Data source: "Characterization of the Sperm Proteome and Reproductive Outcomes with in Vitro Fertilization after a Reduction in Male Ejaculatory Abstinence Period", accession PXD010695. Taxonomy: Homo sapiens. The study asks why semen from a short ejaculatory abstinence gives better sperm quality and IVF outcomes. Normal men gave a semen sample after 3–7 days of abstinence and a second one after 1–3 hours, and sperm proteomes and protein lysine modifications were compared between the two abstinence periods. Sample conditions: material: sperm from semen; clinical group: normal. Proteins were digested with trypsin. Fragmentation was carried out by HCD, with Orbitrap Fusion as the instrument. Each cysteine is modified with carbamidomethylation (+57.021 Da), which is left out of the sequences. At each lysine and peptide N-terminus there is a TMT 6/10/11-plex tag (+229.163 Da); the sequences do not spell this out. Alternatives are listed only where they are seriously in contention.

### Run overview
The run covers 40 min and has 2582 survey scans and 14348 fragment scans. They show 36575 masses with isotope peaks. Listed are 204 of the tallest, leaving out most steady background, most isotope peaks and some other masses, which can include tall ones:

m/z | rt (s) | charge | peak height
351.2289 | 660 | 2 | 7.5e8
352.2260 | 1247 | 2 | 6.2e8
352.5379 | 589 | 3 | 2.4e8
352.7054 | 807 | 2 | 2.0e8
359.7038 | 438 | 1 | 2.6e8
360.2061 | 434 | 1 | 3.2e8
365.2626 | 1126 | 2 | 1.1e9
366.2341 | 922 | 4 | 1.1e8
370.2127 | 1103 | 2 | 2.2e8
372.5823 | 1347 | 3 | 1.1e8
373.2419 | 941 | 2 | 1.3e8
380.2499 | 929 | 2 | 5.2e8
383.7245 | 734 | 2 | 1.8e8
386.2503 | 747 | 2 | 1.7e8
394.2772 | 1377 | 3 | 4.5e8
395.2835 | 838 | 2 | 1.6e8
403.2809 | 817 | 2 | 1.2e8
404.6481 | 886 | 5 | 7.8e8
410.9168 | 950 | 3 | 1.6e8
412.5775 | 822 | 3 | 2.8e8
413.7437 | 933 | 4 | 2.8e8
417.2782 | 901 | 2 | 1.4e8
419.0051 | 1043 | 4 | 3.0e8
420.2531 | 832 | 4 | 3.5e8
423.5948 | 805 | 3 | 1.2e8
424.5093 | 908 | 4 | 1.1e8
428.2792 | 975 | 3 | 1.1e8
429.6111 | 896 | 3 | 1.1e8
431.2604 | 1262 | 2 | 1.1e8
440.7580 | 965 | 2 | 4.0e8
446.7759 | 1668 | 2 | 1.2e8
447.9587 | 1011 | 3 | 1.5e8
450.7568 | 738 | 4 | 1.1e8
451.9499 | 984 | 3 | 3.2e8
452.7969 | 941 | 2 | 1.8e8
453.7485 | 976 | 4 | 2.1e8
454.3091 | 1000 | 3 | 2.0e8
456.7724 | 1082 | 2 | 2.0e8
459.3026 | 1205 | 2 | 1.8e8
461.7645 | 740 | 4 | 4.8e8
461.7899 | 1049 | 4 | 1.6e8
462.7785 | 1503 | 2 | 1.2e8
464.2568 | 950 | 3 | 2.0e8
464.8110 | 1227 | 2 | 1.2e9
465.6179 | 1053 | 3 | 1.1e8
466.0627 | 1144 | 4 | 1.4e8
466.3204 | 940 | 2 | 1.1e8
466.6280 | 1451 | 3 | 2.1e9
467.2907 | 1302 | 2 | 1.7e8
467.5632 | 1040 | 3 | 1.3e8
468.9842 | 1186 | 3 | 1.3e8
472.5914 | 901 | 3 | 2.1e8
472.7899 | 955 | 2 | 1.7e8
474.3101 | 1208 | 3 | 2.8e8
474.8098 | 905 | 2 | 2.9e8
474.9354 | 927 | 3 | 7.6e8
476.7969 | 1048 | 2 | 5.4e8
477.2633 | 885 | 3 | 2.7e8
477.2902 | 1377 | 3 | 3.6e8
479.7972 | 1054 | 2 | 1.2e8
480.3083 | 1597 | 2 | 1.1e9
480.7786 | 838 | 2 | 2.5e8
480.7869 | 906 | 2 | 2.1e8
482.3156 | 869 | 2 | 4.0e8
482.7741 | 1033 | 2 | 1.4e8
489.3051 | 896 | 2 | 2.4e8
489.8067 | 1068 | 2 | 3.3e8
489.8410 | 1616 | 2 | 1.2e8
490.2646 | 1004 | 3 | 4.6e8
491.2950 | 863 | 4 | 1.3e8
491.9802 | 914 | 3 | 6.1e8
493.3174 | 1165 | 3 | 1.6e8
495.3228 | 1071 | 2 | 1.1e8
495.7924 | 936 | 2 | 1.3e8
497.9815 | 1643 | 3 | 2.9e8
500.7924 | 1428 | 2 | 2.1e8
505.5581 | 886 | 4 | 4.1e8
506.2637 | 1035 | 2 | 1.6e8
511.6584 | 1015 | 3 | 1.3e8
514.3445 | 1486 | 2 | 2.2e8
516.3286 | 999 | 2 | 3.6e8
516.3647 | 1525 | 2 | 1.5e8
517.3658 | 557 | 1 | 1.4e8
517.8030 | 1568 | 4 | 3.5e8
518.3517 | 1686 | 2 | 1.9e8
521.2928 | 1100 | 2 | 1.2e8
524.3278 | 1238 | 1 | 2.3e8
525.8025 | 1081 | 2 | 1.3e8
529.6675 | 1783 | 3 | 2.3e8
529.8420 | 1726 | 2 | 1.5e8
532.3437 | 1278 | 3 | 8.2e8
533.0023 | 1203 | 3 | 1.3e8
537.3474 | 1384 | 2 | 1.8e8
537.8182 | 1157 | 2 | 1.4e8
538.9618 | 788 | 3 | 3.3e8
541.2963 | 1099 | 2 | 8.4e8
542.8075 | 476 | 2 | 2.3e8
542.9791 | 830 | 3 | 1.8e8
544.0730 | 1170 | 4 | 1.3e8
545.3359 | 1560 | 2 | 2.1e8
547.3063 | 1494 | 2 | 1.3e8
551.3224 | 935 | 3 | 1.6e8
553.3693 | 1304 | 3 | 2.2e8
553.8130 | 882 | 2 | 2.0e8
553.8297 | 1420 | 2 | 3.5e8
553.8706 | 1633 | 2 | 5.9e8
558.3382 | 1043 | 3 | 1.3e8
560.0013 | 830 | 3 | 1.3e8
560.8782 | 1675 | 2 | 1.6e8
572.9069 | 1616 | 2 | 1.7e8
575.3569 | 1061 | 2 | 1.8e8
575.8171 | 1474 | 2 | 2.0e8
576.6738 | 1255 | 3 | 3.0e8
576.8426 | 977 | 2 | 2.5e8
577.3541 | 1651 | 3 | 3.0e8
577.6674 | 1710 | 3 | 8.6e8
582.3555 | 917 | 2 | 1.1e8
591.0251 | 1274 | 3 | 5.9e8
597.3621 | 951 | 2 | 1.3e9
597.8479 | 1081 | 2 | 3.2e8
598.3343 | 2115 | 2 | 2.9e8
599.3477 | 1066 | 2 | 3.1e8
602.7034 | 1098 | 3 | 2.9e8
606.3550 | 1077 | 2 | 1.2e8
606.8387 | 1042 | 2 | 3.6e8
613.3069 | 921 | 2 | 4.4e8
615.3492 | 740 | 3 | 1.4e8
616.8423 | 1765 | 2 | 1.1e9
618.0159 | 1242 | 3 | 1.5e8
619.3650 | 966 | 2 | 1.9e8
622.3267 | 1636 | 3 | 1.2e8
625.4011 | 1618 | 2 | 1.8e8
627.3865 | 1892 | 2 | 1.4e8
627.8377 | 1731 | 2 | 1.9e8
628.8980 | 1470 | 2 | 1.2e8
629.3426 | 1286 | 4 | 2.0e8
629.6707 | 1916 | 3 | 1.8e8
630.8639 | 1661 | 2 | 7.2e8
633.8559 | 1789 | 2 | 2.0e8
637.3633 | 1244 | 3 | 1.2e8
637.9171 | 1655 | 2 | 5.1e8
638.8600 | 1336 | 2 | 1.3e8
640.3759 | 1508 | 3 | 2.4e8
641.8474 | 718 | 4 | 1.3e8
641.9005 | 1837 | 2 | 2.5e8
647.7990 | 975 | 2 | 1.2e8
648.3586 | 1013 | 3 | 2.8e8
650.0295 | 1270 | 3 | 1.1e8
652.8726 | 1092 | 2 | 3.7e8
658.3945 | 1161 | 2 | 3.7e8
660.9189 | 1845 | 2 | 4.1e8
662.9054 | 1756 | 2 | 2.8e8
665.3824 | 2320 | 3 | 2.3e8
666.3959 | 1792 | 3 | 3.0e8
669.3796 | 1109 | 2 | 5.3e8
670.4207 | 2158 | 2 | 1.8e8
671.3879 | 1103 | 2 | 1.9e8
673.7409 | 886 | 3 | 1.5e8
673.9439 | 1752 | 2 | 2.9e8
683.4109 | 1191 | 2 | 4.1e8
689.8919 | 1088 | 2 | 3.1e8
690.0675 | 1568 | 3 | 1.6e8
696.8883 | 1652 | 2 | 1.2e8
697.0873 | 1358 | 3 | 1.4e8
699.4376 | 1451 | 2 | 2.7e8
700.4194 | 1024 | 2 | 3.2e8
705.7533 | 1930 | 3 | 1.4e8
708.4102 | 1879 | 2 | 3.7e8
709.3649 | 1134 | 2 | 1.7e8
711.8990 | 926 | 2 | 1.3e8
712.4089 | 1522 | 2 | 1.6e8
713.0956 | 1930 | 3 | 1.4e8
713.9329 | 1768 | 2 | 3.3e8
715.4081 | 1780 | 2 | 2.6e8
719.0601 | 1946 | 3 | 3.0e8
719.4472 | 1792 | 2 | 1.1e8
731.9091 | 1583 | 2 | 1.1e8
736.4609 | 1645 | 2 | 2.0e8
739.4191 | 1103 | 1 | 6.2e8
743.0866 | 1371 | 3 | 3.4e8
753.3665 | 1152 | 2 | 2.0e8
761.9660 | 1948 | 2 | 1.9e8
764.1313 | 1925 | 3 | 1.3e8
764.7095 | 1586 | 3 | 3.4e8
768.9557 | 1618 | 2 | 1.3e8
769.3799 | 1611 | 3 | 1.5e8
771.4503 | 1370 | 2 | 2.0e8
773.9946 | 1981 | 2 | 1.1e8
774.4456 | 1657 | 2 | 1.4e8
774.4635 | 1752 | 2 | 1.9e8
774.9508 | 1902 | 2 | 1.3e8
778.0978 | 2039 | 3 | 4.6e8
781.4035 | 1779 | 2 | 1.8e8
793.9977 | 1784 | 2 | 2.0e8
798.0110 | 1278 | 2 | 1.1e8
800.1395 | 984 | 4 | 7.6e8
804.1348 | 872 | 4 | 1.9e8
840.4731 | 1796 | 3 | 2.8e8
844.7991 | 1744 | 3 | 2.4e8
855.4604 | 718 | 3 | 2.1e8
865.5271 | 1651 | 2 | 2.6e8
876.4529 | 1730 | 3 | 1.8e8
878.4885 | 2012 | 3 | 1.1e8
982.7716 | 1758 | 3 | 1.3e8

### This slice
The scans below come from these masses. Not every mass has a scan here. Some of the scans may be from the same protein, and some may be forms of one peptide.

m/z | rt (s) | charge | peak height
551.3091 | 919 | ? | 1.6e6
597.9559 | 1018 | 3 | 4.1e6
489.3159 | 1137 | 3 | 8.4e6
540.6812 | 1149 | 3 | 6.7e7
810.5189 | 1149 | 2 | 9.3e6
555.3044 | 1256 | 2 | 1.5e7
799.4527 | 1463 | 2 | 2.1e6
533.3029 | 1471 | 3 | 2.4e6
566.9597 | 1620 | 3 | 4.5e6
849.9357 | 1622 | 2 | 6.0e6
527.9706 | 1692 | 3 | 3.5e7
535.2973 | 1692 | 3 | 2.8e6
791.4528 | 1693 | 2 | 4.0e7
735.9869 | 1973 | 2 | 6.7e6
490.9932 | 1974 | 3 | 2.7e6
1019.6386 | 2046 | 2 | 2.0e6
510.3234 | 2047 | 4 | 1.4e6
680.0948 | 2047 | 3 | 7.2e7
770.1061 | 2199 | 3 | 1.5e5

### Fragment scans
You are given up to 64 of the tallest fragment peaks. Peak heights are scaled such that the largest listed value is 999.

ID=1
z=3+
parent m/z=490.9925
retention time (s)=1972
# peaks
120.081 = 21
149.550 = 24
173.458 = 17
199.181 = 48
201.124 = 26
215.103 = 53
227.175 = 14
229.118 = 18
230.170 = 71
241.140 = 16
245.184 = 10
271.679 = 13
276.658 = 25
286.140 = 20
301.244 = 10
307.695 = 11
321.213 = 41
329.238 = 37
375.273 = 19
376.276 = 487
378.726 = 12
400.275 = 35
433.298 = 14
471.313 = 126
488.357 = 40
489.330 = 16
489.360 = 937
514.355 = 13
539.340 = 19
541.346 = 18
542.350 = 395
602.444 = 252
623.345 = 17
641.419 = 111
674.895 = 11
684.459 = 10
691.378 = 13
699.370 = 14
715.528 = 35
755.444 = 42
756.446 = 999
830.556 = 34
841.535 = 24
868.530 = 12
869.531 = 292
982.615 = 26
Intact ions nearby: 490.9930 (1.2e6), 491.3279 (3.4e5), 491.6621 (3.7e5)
Interpretation: VAAAVDLIIK, 0.99
Protein: Fatty acid synthase (FASN, P49327)
Fragment annotation: internal-LI-CO = 199.181, internal-DL-CO = 201.124, internal-VD = 215.103, internal-LI = 227.175, internal-DL = 229.118, cleaved tag = 230.170, y2++ = 245.184, internal-AVD = 286.140, a1+ = 301.244, b1+ = 329.238, y1+ = 376.276, b2+ = 400.275, b3+ = 471.313, y2+ = 489.360, a4+ = 514.355, b4+ = 542.350, y3+ = 602.444, b5+ = 641.419, y4+ = 715.528, b6+ = 756.446, y5+ = 830.556, a7+ = 841.535, b7+ = 869.531, b8+ = 982.615

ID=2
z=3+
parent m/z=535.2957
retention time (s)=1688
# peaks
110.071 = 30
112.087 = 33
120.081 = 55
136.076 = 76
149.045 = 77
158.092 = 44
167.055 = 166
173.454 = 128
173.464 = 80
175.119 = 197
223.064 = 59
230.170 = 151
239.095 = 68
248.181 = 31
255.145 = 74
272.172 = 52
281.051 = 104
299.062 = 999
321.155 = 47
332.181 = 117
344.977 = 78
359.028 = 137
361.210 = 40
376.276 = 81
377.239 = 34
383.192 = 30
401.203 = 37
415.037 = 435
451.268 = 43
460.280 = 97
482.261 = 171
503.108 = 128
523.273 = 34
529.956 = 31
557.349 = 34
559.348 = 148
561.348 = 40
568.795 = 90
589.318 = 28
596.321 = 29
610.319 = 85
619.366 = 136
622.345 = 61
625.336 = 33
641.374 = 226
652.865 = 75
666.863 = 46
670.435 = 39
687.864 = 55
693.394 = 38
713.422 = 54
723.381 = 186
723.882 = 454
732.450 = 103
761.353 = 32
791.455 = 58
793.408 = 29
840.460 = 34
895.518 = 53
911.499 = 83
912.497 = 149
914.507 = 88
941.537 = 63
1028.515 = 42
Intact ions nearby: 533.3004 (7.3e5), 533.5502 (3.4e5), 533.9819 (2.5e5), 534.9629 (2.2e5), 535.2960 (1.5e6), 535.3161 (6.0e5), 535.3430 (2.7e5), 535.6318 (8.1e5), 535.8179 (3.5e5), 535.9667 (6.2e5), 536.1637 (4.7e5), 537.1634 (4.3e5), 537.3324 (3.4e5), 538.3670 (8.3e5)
Interpretation: MVVPGLDGAQIPR plus a sodium ion in place of a proton (+21.982 Da), site not determined, 0.90
Protein: Fatty acid synthase (FASN, P49327)
Fragment annotation: immonium R-NH3 = 112.087, y1-NH3+ = 158.092, y1+ = 175.119, cleaved tag = 230.170, y2-NH3+ = 255.145, y2+ = 272.172, b1+ = 361.210, b2+ = 460.280, y10++ = 523.273, b3+ = 559.348, y12++ = 622.345, y6+ = 641.374, b5+ = 713.422, y7-NH3+ = 761.353, y10-NH3+ = 1028.515

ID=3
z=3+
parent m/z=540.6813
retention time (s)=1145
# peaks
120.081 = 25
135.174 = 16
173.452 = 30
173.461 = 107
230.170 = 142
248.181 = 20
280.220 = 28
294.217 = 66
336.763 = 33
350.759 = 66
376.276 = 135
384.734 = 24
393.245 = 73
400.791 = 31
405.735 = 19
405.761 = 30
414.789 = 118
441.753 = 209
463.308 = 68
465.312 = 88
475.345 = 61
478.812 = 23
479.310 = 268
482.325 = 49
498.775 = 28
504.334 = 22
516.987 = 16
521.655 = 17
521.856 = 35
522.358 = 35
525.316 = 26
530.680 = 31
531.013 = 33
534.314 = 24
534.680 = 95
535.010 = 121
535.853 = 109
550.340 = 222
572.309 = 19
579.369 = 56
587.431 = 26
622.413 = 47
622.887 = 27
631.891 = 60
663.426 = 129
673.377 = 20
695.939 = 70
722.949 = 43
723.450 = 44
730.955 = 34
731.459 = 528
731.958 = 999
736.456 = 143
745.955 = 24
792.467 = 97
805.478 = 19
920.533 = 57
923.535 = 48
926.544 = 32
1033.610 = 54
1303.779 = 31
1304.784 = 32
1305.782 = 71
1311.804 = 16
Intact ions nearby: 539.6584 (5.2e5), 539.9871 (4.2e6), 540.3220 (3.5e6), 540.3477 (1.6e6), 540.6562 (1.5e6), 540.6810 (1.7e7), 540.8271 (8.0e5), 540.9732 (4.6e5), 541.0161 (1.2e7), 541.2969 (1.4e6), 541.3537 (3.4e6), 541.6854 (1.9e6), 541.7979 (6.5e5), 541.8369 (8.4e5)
Interpretation: KLQELSSK, 0.99
Protein: Fatty acid synthase (FASN, P49327)
Fragment annotation: cleaved tag = 230.170, b1++ = 294.217, b2++ = 350.759, y1+ = 376.276, b3++ = 414.789, y2+ = 463.308, b4++ = 479.310, p-H2O+++ = 534.680, p-NH3+++ = 535.010, b5++ = 535.853, y3+ = 550.340, b6++ = 579.369, b1+ = 587.431, b7++ = 622.887, y4+ = 663.426, y5+ = 792.467, y6+ = 920.533, y7+ = 1033.610

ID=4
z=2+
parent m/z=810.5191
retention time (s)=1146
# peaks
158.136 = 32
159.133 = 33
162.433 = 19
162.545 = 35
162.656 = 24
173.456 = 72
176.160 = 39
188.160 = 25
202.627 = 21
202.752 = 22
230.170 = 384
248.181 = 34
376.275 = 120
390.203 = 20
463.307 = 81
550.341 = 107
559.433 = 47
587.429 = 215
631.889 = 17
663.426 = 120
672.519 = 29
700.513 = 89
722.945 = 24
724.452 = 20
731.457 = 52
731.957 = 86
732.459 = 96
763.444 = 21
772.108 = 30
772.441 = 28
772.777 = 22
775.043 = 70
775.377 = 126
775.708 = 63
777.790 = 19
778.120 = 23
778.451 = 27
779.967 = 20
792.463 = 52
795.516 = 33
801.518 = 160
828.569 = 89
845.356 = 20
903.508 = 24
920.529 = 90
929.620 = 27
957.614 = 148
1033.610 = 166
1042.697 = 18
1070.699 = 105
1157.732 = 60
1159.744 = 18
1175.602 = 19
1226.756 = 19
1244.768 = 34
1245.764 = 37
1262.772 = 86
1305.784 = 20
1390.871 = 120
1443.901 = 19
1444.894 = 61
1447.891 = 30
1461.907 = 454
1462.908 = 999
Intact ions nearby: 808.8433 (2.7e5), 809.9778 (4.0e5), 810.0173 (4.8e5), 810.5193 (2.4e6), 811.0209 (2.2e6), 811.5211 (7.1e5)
Same neutral mass as scan 3, at another charge and at about the same time. Recurring here: scan 3's b1+, y1+, y2+, y3+, y4+, y5+, y6+ and y7+.
Interpretation: KLQELSSK, 0.99
Protein: Fatty acid synthase (FASN, P49327)
Fragment annotation: cleaved tag = 230.170, y1+ = 376.275, y2+ = 463.307, y3+ = 550.341, a1+ = 559.433, b1+ = 587.429, y4+ = 663.426, a2+ = 672.519, b2+ = 700.513, y5+ = 792.463, p-H2O++ = 801.518, b3+ = 828.569, y6-NH3+ = 903.508, y6+ = 920.529, a4+ = 929.620, b4+ = 957.614, y7+ = 1033.610, a5+ = 1042.697, b5+ = 1070.699, b6+ = 1157.732, b7-H2O+ = 1226.756, b7+ = 1244.768, b7+ M+1 = 1245.764

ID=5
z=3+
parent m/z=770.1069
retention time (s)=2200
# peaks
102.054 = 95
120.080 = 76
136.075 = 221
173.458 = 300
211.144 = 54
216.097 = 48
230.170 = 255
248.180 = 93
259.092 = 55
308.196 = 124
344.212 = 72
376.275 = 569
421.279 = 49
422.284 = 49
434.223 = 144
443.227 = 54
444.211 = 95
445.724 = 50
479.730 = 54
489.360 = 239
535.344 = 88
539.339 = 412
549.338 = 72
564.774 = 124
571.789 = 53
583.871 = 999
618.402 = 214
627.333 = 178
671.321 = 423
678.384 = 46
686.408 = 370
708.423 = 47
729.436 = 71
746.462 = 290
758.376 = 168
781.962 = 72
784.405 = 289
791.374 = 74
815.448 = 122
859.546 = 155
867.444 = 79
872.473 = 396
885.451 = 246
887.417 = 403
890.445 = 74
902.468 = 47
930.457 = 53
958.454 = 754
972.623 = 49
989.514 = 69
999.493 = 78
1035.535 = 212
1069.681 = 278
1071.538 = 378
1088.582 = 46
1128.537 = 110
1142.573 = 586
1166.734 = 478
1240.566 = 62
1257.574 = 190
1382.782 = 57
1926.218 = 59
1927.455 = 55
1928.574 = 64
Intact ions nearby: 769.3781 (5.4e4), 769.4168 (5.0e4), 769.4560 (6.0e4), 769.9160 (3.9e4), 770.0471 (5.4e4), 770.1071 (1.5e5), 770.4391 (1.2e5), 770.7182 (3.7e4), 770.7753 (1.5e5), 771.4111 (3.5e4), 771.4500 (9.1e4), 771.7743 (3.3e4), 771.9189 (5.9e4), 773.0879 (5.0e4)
Interpretation: SYFMEAIAPPLLQELK, 0.99
Protein: Fatty acid synthase (FASN, P49327)
Fragment annotation: immonium E = 102.054, immonium F = 120.080, immonium Y = 136.075, internal-PL = 211.144, cleaved tag = 230.170, internal-PPL = 308.196, y1+ = 376.275, internal-PPLL = 421.279, y2+ = 489.360, y7++ = 535.344, internal-PPLLQ = 549.338, y8++ = 583.871, y3+ = 618.402, b3+ = 627.333, internal-PPLLQE = 678.384, y4-NH3+ = 729.436, y4+ = 746.462, b4+ = 758.376, y5+ = 859.546, b5+ = 887.417, a6+ = 930.457, b6+ = 958.454, y6+ = 972.623, y7+ = 1069.681, b7+ = 1071.538, b8+ = 1142.573, y8+ = 1166.734

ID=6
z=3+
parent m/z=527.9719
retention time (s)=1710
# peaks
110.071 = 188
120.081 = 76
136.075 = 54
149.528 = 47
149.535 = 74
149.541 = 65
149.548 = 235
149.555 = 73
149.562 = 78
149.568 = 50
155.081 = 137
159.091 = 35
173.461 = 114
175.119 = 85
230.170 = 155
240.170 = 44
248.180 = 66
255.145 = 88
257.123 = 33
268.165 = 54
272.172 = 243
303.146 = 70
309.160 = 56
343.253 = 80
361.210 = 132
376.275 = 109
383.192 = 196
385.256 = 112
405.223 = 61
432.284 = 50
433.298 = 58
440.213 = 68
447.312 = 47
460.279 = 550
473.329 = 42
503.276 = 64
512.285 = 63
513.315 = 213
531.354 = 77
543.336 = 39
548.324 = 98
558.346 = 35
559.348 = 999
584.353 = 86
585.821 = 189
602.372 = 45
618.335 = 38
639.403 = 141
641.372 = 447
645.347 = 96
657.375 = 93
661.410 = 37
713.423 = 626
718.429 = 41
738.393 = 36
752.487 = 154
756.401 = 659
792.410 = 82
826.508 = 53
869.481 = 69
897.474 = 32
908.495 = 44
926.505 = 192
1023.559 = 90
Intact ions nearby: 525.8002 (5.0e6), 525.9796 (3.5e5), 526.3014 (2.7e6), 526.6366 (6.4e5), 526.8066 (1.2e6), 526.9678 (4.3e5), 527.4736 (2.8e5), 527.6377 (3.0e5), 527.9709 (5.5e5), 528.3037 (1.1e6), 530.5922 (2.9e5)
Relative to scan 2, this peptide measures about 21.97 Da lighter. Shared peaks include scan 2's b1+, b2+, b3+, b5+, y1+, y2+ and y6+. Shifted by that mass, divided by the ion's charge: scan 2's y10++ to 512.285.
Interpretation: MVVPGLDGAQIPR, 0.99
Protein: Fatty acid synthase (FASN, P49327)
Fragment annotation: internal-PG = 155.081, y1+ = 175.119, cleaved tag = 230.170, y2-NH3+ = 255.145, internal-GAQ = 257.123, internal-PGL = 268.165, y2+ = 272.172, b1+ = 361.210, internal-PGLD = 383.192, y3+ = 385.256, a2+ = 432.284, internal-PGLDG = 440.213, b2+ = 460.279, y10-H2O++ = 503.276, y10++ = 512.285, y4+ = 513.315, a3+ = 531.354, b3+ = 559.348, y5+ = 584.353, y6+ = 641.372, b5+ = 713.423, y7-H2O+ = 738.393, y7+ = 756.401, b6+ = 826.508, y8+ = 869.481, y9-H2O+ = 908.495, y9+ = 926.505, y10+ = 1023.559

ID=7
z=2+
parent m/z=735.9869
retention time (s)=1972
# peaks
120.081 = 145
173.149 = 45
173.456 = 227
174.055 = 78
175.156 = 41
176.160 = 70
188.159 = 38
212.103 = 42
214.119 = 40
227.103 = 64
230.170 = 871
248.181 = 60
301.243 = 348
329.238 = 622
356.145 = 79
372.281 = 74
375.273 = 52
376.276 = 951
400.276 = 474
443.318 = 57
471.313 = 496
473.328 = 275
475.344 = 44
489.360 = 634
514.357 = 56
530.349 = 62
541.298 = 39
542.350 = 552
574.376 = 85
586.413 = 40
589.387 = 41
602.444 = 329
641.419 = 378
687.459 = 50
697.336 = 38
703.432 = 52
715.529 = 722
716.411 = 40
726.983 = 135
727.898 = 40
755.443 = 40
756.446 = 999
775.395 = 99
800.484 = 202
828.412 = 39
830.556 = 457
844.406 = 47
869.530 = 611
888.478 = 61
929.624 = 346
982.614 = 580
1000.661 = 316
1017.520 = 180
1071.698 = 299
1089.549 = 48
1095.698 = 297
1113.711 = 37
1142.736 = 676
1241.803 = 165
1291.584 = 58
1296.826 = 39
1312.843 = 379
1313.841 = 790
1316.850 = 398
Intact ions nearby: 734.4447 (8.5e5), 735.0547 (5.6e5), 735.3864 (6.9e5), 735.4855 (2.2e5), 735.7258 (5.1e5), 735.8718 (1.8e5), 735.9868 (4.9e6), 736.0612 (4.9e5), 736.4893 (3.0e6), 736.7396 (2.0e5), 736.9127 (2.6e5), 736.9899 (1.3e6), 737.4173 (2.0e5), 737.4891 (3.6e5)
The same neutral mass as scan 1, in a different charge state and at about the same time. Shared peaks include that scan's b6+, b7+, b8+, y1+, y2+, y3+, y4+ and y5+.
Interpretation: VAAAVDLIIK, 0.99
Protein: Fatty acid synthase (FASN, P49327)
Fragment annotation: internal-AAA = 214.119, cleaved tag = 230.170, a1+ = 301.243, b1+ = 329.238, a2+ = 372.281, y1+ = 376.276, b2+ = 400.276, a3+ = 443.318, b3+ = 471.313, y2+ = 489.360, a4+ = 514.357, b4+ = 542.350, y3+ = 602.444, b5+ = 641.419, y4+ = 715.529, p-H2O++ = 726.983, b6+ = 756.446, y5+ = 830.556, b7+ = 869.530, y6+ = 929.624, b8+ = 982.614, y7+ = 1000.661, y8+ = 1071.698, b9+ = 1095.698, y9+ = 1142.736

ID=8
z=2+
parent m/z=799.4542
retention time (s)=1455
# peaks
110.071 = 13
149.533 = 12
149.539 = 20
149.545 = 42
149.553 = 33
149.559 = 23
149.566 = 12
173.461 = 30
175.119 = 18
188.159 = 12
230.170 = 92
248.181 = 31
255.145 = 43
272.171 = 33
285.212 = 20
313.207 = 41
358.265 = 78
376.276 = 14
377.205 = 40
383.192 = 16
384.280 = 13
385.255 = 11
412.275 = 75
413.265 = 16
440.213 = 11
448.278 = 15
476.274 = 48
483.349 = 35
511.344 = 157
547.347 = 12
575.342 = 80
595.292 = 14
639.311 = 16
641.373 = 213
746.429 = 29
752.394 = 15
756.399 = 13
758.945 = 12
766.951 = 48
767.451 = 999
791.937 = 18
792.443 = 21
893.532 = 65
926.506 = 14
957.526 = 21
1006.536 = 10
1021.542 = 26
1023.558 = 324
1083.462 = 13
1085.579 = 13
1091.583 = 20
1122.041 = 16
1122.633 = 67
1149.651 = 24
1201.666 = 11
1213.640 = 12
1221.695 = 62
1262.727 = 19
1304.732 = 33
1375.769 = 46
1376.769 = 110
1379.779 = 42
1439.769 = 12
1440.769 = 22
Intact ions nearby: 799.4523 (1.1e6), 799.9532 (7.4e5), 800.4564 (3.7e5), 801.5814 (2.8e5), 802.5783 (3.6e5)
Compared with scan 6, the neutral mass is about 16.00 Da heavier. Shared peaks include that scan's y1+, y2+, y3+, y6+, y7+, y9+ and y10+. Moved by the same mass: scan 6's b1+ to 377.205, b2+ to 476.274, b3+ to 575.342.
Interpretation: M[+15.9949]VVPGLDGAQIPR, 0.99
Protein: Fatty acid synthase (FASN, P49327)
Fragment annotation: y1+ = 175.119, cleaved tag = 230.170, y2-NH3+ = 255.145, y2+ = 272.171, b1+ = 377.205, internal-PGLD = 383.192, y3+ = 385.255, b2-CH4SO+ = 412.275, internal-PGLDG = 440.213, a2+ = 448.278, b2+ = 476.274, b3-CH4SO+ = 511.344, a3+ = 547.347, b3+ = 575.342, y6+ = 641.373, y7+ = 756.399, p-CH4SO++ = 767.451, b7-CH4SO+ = 893.532, y9+ = 926.506, b7+ = 957.526, y10-NH3+ = 1006.536, y10+ = 1023.558, b9+ = 1085.579, y11+ = 1122.633, b10-CH4SO+ = 1149.651, b10+ = 1213.640, y12+ = 1221.695, b11-CH4SO+ = 1262.727

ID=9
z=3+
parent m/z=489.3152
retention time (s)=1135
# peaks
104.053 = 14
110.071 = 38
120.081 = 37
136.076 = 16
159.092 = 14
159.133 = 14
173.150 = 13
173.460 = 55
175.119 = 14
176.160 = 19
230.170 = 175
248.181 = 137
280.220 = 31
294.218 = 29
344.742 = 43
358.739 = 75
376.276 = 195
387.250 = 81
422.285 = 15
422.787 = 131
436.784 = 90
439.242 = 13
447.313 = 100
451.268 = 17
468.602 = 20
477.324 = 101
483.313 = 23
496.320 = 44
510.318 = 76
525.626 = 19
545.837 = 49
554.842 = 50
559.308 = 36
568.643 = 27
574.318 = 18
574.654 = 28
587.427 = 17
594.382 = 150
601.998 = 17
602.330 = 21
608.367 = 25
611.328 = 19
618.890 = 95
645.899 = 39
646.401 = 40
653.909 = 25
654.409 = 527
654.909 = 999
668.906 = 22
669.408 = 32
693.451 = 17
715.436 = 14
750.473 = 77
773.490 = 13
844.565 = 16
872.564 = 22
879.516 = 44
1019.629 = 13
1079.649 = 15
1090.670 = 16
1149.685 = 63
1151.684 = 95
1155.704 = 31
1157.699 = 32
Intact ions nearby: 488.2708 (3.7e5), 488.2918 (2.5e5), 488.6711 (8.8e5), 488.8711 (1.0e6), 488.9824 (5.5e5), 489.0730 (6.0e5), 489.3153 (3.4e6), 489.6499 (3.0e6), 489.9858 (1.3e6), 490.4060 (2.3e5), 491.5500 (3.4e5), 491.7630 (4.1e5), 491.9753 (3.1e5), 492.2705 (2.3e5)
Interpretation: KEGVFAK, 0.99
Protein: Fatty acid synthase (FASN, P49327)
Fragment annotation: immonium F = 120.081, cleaved tag = 230.170, b1++ = 294.218, b2++ = 358.739, y1+ = 376.276, b3++ = 387.250, b4++ = 436.784, y2+ = 447.313, p-H2O+++ = 483.313, b5++ = 510.318, b6++ = 545.837, b1+ = 587.427, y3+ = 594.382, y4+ = 693.451, y5+ = 750.473, b3+ = 773.490, a4+ = 844.565, b4+ = 872.564, y6+ = 879.516, b5+ = 1019.629, b6+ = 1090.670

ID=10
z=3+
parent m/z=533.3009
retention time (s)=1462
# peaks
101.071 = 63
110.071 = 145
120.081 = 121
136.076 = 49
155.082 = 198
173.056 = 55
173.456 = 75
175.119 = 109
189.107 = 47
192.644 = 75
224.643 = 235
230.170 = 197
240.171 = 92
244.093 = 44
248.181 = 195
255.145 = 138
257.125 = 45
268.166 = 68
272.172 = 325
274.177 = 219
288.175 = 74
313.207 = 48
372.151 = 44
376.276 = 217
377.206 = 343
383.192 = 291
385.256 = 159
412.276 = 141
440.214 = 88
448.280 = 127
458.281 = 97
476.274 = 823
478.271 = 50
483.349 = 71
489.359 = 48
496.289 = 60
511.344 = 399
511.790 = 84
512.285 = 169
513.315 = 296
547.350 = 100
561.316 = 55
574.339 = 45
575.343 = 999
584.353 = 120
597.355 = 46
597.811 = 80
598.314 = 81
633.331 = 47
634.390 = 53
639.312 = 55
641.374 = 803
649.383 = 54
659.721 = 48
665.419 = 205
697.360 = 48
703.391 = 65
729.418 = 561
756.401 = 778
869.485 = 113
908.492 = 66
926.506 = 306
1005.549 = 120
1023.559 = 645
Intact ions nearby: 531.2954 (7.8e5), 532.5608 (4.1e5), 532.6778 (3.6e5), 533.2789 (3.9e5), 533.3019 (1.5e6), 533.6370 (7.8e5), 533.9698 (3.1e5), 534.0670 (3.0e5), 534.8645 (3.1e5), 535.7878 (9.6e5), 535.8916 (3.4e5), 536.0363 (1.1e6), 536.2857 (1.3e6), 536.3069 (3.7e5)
The same neutral mass as scan 8, at another charge and at about the same time. The peaks in common include scan 8's b3+, y1+, y2+, y3+, y6+, y7+, y9+ and y10+.
Interpretation: M[+15.9949]VVPGLDGAQIPR, 0.99
Protein: Fatty acid synthase (FASN, P49327)
Fragment annotation: immonium Q = 101.071, internal-PG = 155.082, internal-DG = 173.056, y1+ = 175.119, cleaved tag = 230.170, internal-DGA = 244.093, y2-NH3+ = 255.145, internal-GAQ = 257.125, internal-PGL = 268.166, y2+ = 272.172, internal-DGAQ = 372.151, b1+ = 377.206, internal-PGLD = 383.192, y3+ = 385.256, b2-CH4SO+ = 412.276, internal-PGLDG = 440.214, a2+ = 448.280, b2+ = 476.274, y4-NH3+ = 496.289, b3-CH4SO+ = 511.344, y10++ = 512.285, y4+ = 513.315, a3+ = 547.350, b3+ = 575.343, y5+ = 584.353, y6+ = 641.374, b5-CH4SO+ = 665.419, b5+ = 729.418, y7+ = 756.401, y8+ = 869.485, y9-H2O+ = 908.492, y9+ = 926.506, y10-H2O+ = 1005.549, y10+ = 1023.559

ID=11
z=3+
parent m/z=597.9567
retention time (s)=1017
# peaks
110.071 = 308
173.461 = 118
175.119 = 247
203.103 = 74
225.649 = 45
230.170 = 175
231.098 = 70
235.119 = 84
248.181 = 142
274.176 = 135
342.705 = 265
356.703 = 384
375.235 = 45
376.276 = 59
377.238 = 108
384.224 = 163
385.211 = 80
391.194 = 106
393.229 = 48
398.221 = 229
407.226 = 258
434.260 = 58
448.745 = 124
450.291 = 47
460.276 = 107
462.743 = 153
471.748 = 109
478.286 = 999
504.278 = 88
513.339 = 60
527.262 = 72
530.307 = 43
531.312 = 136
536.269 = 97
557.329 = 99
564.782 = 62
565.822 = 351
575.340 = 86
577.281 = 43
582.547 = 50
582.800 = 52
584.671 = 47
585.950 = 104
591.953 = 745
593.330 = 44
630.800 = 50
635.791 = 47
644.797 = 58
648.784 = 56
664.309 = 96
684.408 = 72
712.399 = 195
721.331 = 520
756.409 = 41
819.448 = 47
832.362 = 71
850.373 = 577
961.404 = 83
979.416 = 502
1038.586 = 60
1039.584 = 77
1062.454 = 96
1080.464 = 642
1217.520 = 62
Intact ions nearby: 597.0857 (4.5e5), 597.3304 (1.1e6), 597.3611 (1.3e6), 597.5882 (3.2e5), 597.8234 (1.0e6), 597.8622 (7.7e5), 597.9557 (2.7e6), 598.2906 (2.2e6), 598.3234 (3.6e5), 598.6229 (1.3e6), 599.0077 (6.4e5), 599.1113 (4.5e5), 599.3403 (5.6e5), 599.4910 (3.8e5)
Interpretation: FTPHTEEGCLSER, 0.99
Protein: Fatty acid synthase (FASN, P49327)
Fragment annotation: immonium H = 110.071, y1+ = 175.119, internal-TE-CO = 203.103, cleaved tag = 230.170, internal-TE = 231.098, internal-PH = 235.119, b4++ = 356.703, b1+ = 377.238, y3+ = 391.194, b5-H2O++ = 398.221, b5++ = 407.226, a2+ = 450.291, b2-H2O+ = 460.276, b6-H2O++ = 462.743, b6++ = 471.748, b2+ = 478.286, y4+ = 504.278, b7-H2O++ = 527.262, b7++ = 536.269, b3-H2O+ = 557.329, b8++ = 564.782, b3+ = 575.340, p-H2O+++ = 591.953, b9-H2O++ = 635.791, b9++ = 644.797, y11-H2O++ = 648.784, y5+ = 664.309, a4+ = 684.408, b4+ = 712.399, y6+ = 721.331, y7-H2O+ = 832.362, y7+ = 850.373, y8-H2O+ = 961.404, y8+ = 979.416, y9-H2O+ = 1062.454, y9+ = 1080.464, y10+ = 1217.520

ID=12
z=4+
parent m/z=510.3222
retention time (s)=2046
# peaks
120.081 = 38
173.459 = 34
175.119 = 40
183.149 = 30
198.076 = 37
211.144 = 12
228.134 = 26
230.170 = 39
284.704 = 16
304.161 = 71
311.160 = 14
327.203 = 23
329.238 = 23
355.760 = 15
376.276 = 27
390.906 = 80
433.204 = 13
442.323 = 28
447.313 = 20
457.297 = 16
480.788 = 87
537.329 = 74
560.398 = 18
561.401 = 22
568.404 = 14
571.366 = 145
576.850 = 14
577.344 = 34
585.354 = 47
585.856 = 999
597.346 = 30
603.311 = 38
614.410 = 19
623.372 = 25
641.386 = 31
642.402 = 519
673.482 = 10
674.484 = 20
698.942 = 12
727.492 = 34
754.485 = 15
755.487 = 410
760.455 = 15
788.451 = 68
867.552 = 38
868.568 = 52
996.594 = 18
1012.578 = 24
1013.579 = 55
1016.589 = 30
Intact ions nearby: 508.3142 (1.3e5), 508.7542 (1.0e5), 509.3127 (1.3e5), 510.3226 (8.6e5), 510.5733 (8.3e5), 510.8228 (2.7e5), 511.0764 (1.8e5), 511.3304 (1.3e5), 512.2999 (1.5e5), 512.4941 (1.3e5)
Interpretation: VLEALLPLKGLEER, 0.99
Protein: Fatty acid synthase (FASN, P49327)
Fragment annotation: y1+ = 175.119, internal-LP-CO = 183.149, internal-LP = 211.144, cleaved tag = 230.170, y2+ = 304.161, b1+ = 329.238, y8+++ = 390.906, y3+ = 433.204, b2+ = 442.323, y6++ = 480.788, y7++ = 537.329, internal-PLK = 568.404, b3+ = 571.366, y8-H2O++ = 576.850, y8-NH3++ = 577.344, y8++ = 585.856, y5+ = 603.311, a4+ = 614.410, b4+ = 642.402, y10++ = 698.942, a5+ = 727.492, b5+ = 755.487, internal-PLKGLE = 867.552, b6+ = 868.568

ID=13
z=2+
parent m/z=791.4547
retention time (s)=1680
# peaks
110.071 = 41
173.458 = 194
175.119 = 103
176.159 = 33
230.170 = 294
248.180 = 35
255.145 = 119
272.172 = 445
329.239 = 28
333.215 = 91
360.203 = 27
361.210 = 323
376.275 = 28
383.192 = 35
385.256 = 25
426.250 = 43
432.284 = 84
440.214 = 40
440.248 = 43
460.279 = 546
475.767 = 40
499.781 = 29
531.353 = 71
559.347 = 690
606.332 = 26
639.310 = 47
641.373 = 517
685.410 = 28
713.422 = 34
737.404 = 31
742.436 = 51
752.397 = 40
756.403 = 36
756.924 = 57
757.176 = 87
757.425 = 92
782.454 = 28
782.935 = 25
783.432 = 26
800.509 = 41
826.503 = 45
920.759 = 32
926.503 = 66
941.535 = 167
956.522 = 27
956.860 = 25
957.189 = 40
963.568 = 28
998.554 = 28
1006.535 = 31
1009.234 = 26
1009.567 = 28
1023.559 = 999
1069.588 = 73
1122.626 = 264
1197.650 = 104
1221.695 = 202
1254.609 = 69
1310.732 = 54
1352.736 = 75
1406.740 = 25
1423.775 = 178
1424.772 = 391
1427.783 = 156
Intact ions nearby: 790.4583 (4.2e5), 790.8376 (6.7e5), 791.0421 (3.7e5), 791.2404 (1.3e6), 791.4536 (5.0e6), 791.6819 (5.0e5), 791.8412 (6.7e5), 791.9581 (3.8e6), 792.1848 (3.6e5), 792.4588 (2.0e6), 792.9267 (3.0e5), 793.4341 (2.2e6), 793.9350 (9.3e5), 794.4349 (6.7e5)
The same neutral mass as scan 6, in a different charge state. The peaks in common include scan 6's b6+, y1+, y2+, y3+, y6+, y7+, y9+ and y10+.
Interpretation: MVVPGLDGAQIPR, 0.99
Protein: Fatty acid synthase (FASN, P49327)
Fragment annotation: y1+ = 175.119, cleaved tag = 230.170, y2-NH3+ = 255.145, y2+ = 272.172, a1+ = 333.215, b1+ = 361.210, internal-PGLD = 383.192, y3+ = 385.256, a2+ = 432.284, internal-PGLDG = 440.214, b2+ = 460.279, a3+ = 531.353, b3+ = 559.347, y6+ = 641.373, b5+ = 713.422, y7+ = 756.403, p-H2O++ = 782.454, p-NH3++ = 782.935, p-NH3++ M+1 = 783.432, b6+ = 826.503, y9+ = 926.503, b7+ = 941.535, b8+ = 998.554, y10-NH3+ = 1006.535, y10+ = 1023.559, b9+ = 1069.588, y11+ = 1122.626, b10+ = 1197.650, y12+ = 1221.695, b11+ = 1310.732

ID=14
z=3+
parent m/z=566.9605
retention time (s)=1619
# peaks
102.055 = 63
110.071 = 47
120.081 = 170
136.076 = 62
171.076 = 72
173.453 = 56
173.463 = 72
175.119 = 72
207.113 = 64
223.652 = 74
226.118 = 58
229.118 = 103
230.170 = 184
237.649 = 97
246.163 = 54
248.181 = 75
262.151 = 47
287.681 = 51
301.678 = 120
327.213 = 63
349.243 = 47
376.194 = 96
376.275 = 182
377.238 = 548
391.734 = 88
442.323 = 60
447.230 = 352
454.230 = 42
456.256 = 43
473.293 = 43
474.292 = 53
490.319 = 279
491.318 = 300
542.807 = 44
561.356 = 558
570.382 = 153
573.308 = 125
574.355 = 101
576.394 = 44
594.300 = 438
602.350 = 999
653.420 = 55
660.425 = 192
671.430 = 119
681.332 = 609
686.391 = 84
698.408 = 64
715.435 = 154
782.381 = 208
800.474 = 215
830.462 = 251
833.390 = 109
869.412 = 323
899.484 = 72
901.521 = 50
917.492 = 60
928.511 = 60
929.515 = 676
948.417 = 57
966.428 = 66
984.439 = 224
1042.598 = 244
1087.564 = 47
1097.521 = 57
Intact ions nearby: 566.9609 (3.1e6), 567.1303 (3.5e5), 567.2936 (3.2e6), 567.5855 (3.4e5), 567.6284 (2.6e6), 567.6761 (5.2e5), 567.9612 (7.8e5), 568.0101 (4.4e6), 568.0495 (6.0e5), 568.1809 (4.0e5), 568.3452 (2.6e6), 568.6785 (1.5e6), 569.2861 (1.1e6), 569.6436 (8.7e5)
Interpretation: FPQLDSTSFANSR, 0.99
Protein: Fatty acid synthase (FASN, P49327)
Fragment annotation: immonium F = 120.081, y1+ = 175.119, internal-PQ = 226.118, internal-LD = 229.118, cleaved tag = 230.170, y2+ = 262.151, a1+ = 349.243, y3+ = 376.194, b1+ = 377.238, y4+ = 447.230, internal-PQLD = 454.230, b2+ = 474.292, a3+ = 574.355, y5+ = 594.300, b3+ = 602.350, y6+ = 681.332, b4-NH3+ = 698.408, b4+ = 715.435, y7+ = 782.381, b5+ = 830.462, y8+ = 869.412, b6-H2O+ = 899.484, b6+ = 917.492, y9-H2O+ = 966.428, y9+ = 984.439, b8-H2O+ = 1087.564, y10+ = 1097.521

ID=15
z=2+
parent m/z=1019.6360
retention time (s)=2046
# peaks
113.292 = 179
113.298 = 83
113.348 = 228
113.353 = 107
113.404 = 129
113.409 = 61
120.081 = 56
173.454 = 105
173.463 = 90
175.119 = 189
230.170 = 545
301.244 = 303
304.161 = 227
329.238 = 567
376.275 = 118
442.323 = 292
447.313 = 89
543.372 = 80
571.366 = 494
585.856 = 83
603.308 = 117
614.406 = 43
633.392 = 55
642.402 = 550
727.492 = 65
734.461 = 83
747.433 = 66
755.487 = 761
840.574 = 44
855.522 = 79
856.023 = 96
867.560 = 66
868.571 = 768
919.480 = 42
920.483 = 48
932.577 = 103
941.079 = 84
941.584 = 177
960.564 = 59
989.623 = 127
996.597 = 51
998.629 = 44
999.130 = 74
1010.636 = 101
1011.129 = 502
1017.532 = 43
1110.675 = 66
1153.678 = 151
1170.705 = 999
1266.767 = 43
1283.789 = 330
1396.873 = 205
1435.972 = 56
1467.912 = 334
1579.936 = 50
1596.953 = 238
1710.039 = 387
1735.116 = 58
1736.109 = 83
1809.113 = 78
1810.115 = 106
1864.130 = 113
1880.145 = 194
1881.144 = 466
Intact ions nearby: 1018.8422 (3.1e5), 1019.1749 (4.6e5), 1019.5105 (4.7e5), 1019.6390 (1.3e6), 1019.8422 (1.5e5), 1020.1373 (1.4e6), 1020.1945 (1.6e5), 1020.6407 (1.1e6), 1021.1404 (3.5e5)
Same neutral mass as scan 12, in a different charge state and at about the same time. Recurring here: scan 12's b3+, b4+, b5+, b6+, y1+, y2+, y5+ and y8++.
Interpretation: VLEALLPLKGLEER, 0.99
Protein: Fatty acid synthase (FASN, P49327)
Fragment annotation: y1+ = 175.119, cleaved tag = 230.170, a1+ = 301.244, y2+ = 304.161, b1+ = 329.238, b2+ = 442.323, a3+ = 543.372, b3+ = 571.366, y8++ = 585.856, y5+ = 603.308, a4+ = 614.406, y9-H2O++ = 633.392, b4+ = 642.402, a5+ = 727.492, y11++ = 734.461, b5+ = 755.487, a6+ = 840.574, y13++ = 855.522, y13++ M+1 = 856.023, b6+ = 868.571, b13++ = 932.577, y6+ = 960.564, p-H2O++ = 1010.636, p-NH3++ = 1011.129, y8-NH3+ = 1153.678, y8+ = 1170.705, y9-NH3+ = 1266.767, y9+ = 1283.789, y10+ = 1396.873, b9+ = 1435.972, y11+ = 1467.912, y12-NH3+ = 1579.936, y12+ = 1596.953, y13+ = 1710.039, b12+ = 1735.116, b12+ M+1 = 1736.109

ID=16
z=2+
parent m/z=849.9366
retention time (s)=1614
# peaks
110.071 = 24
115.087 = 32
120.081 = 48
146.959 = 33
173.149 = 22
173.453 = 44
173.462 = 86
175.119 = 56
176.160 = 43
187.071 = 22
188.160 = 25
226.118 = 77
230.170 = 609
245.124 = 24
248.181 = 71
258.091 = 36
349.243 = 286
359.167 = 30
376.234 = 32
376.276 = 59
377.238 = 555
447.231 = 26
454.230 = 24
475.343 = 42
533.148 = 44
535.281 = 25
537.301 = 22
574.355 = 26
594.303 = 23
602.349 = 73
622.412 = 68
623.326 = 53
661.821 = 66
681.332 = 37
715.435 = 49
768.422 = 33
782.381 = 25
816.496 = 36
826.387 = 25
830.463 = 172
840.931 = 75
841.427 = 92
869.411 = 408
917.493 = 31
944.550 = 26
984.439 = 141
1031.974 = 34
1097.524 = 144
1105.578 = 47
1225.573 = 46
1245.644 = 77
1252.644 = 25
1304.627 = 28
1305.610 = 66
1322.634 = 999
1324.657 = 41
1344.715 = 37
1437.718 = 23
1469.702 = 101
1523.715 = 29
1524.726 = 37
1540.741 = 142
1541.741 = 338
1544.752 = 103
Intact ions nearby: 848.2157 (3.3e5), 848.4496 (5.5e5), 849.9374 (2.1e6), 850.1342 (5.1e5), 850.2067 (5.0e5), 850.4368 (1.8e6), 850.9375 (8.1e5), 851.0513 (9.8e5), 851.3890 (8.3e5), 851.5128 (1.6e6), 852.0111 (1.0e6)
Same neutral mass as scan 14, at another charge and at about the same time. Recurring here: that scan's y1+, y4+, y5+, y6+, y7+, y8+, y9+ and y10+.
Interpretation: FPQLDSTSFANSR, 0.99
Protein: Fatty acid synthase (FASN, P49327)
Fragment annotation: immonium F = 120.081, y1+ = 175.119, internal-PQ = 226.118, cleaved tag = 230.170, y2-NH3+ = 245.124, a1+ = 349.243, y3-NH3+ = 359.167, b1+ = 377.238, y4+ = 447.231, internal-PQLD = 454.230, a3+ = 574.355, y5+ = 594.303, b3+ = 602.349, y12++ = 661.821, y6+ = 681.332, b4+ = 715.435, y7+ = 782.381, b5+ = 830.463, p-H2O++ = 840.931, p-NH3++ = 841.427, y8+ = 869.411, b6+ = 917.493, y9+ = 984.439, y10+ = 1097.524, b8+ = 1105.578, y11+ = 1225.573, b9+ = 1252.644, y12-H2O+ = 1304.627, y12-NH3+ = 1305.610, y12+ = 1322.634, b11+ = 1437.718

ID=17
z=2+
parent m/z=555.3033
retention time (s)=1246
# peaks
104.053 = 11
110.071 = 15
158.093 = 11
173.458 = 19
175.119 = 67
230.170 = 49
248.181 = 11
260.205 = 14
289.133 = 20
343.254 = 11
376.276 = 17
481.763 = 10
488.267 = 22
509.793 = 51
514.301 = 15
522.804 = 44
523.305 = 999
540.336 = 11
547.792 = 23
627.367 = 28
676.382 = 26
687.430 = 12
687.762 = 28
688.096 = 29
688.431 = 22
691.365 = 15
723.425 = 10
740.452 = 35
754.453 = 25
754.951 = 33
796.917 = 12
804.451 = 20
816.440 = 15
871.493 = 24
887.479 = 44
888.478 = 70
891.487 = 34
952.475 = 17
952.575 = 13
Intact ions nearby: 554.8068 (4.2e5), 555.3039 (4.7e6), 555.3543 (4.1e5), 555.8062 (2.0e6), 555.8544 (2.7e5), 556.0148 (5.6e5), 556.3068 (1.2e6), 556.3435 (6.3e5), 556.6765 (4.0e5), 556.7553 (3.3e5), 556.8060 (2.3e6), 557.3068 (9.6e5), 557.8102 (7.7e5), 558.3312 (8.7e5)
Interpretation: GM[+15.9949]GLSLMR, 0.90
Protein: Fatty acid synthase (FASN, P49327)
Fragment annotation: immonium M = 104.053, y1-NH3+ = 158.093, y1+ = 175.119, cleaved tag = 230.170, y2-NH3+ = 289.133, y4-H2O+ = 488.267, p-CH4SO++ = 523.305, b4-CH4SO+ = 540.336, b5-CH4SO+ = 627.367, y6+ = 676.382, b5+ = 691.365, b6-CH4SO+ = 740.452, b6+ = 804.451, b7-CH4SO+ = 871.493

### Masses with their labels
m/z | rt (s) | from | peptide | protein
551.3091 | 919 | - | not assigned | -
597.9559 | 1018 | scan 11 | FTPHTEEGCLSER | FASN
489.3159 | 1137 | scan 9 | KEGVFAK | FASN
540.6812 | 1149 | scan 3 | KLQELSSK | FASN
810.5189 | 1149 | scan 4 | KLQELSSK | FASN
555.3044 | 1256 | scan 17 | GM[+15.9949]GLSLMR | FASN
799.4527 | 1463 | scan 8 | M[+15.9949]VVPGLDGAQIPR | FASN
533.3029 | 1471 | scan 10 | M[+15.9949]VVPGLDGAQIPR | FASN
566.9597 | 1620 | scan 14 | FPQLDSTSFANSR | FASN
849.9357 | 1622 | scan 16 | FPQLDSTSFANSR | FASN
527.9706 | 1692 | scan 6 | MVVPGLDGAQIPR | FASN
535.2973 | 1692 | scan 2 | MVVPGLDGAQIPR with a sodium ion in place of a proton (+21.982 Da); the site is not settled | FASN
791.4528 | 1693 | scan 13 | MVVPGLDGAQIPR | FASN
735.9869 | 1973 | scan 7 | VAAAVDLIIK | FASN
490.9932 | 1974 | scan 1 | VAAAVDLIIK | FASN
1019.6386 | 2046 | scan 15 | VLEALLPLKGLEER | FASN
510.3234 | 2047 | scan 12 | VLEALLPLKGLEER | FASN
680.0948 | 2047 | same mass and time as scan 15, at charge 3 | VLEALLPLKGLEER | FASN
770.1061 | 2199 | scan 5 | SYFMEAIAPPLLQELK | FASN

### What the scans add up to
- Scans 1, 2, 3, 4, 5, 6, 7, 8, 9, 10, 11, 12, 13, 14, 15, 16 and 17: 9 peptides of Fatty acid synthase (FASN, P49327). These scans cover residues 505-512, 667-673, 684-699, 1119-1131, 1159-1171, 1712-1724, 2186-2193 and 2383-2406 of its 2511 residues.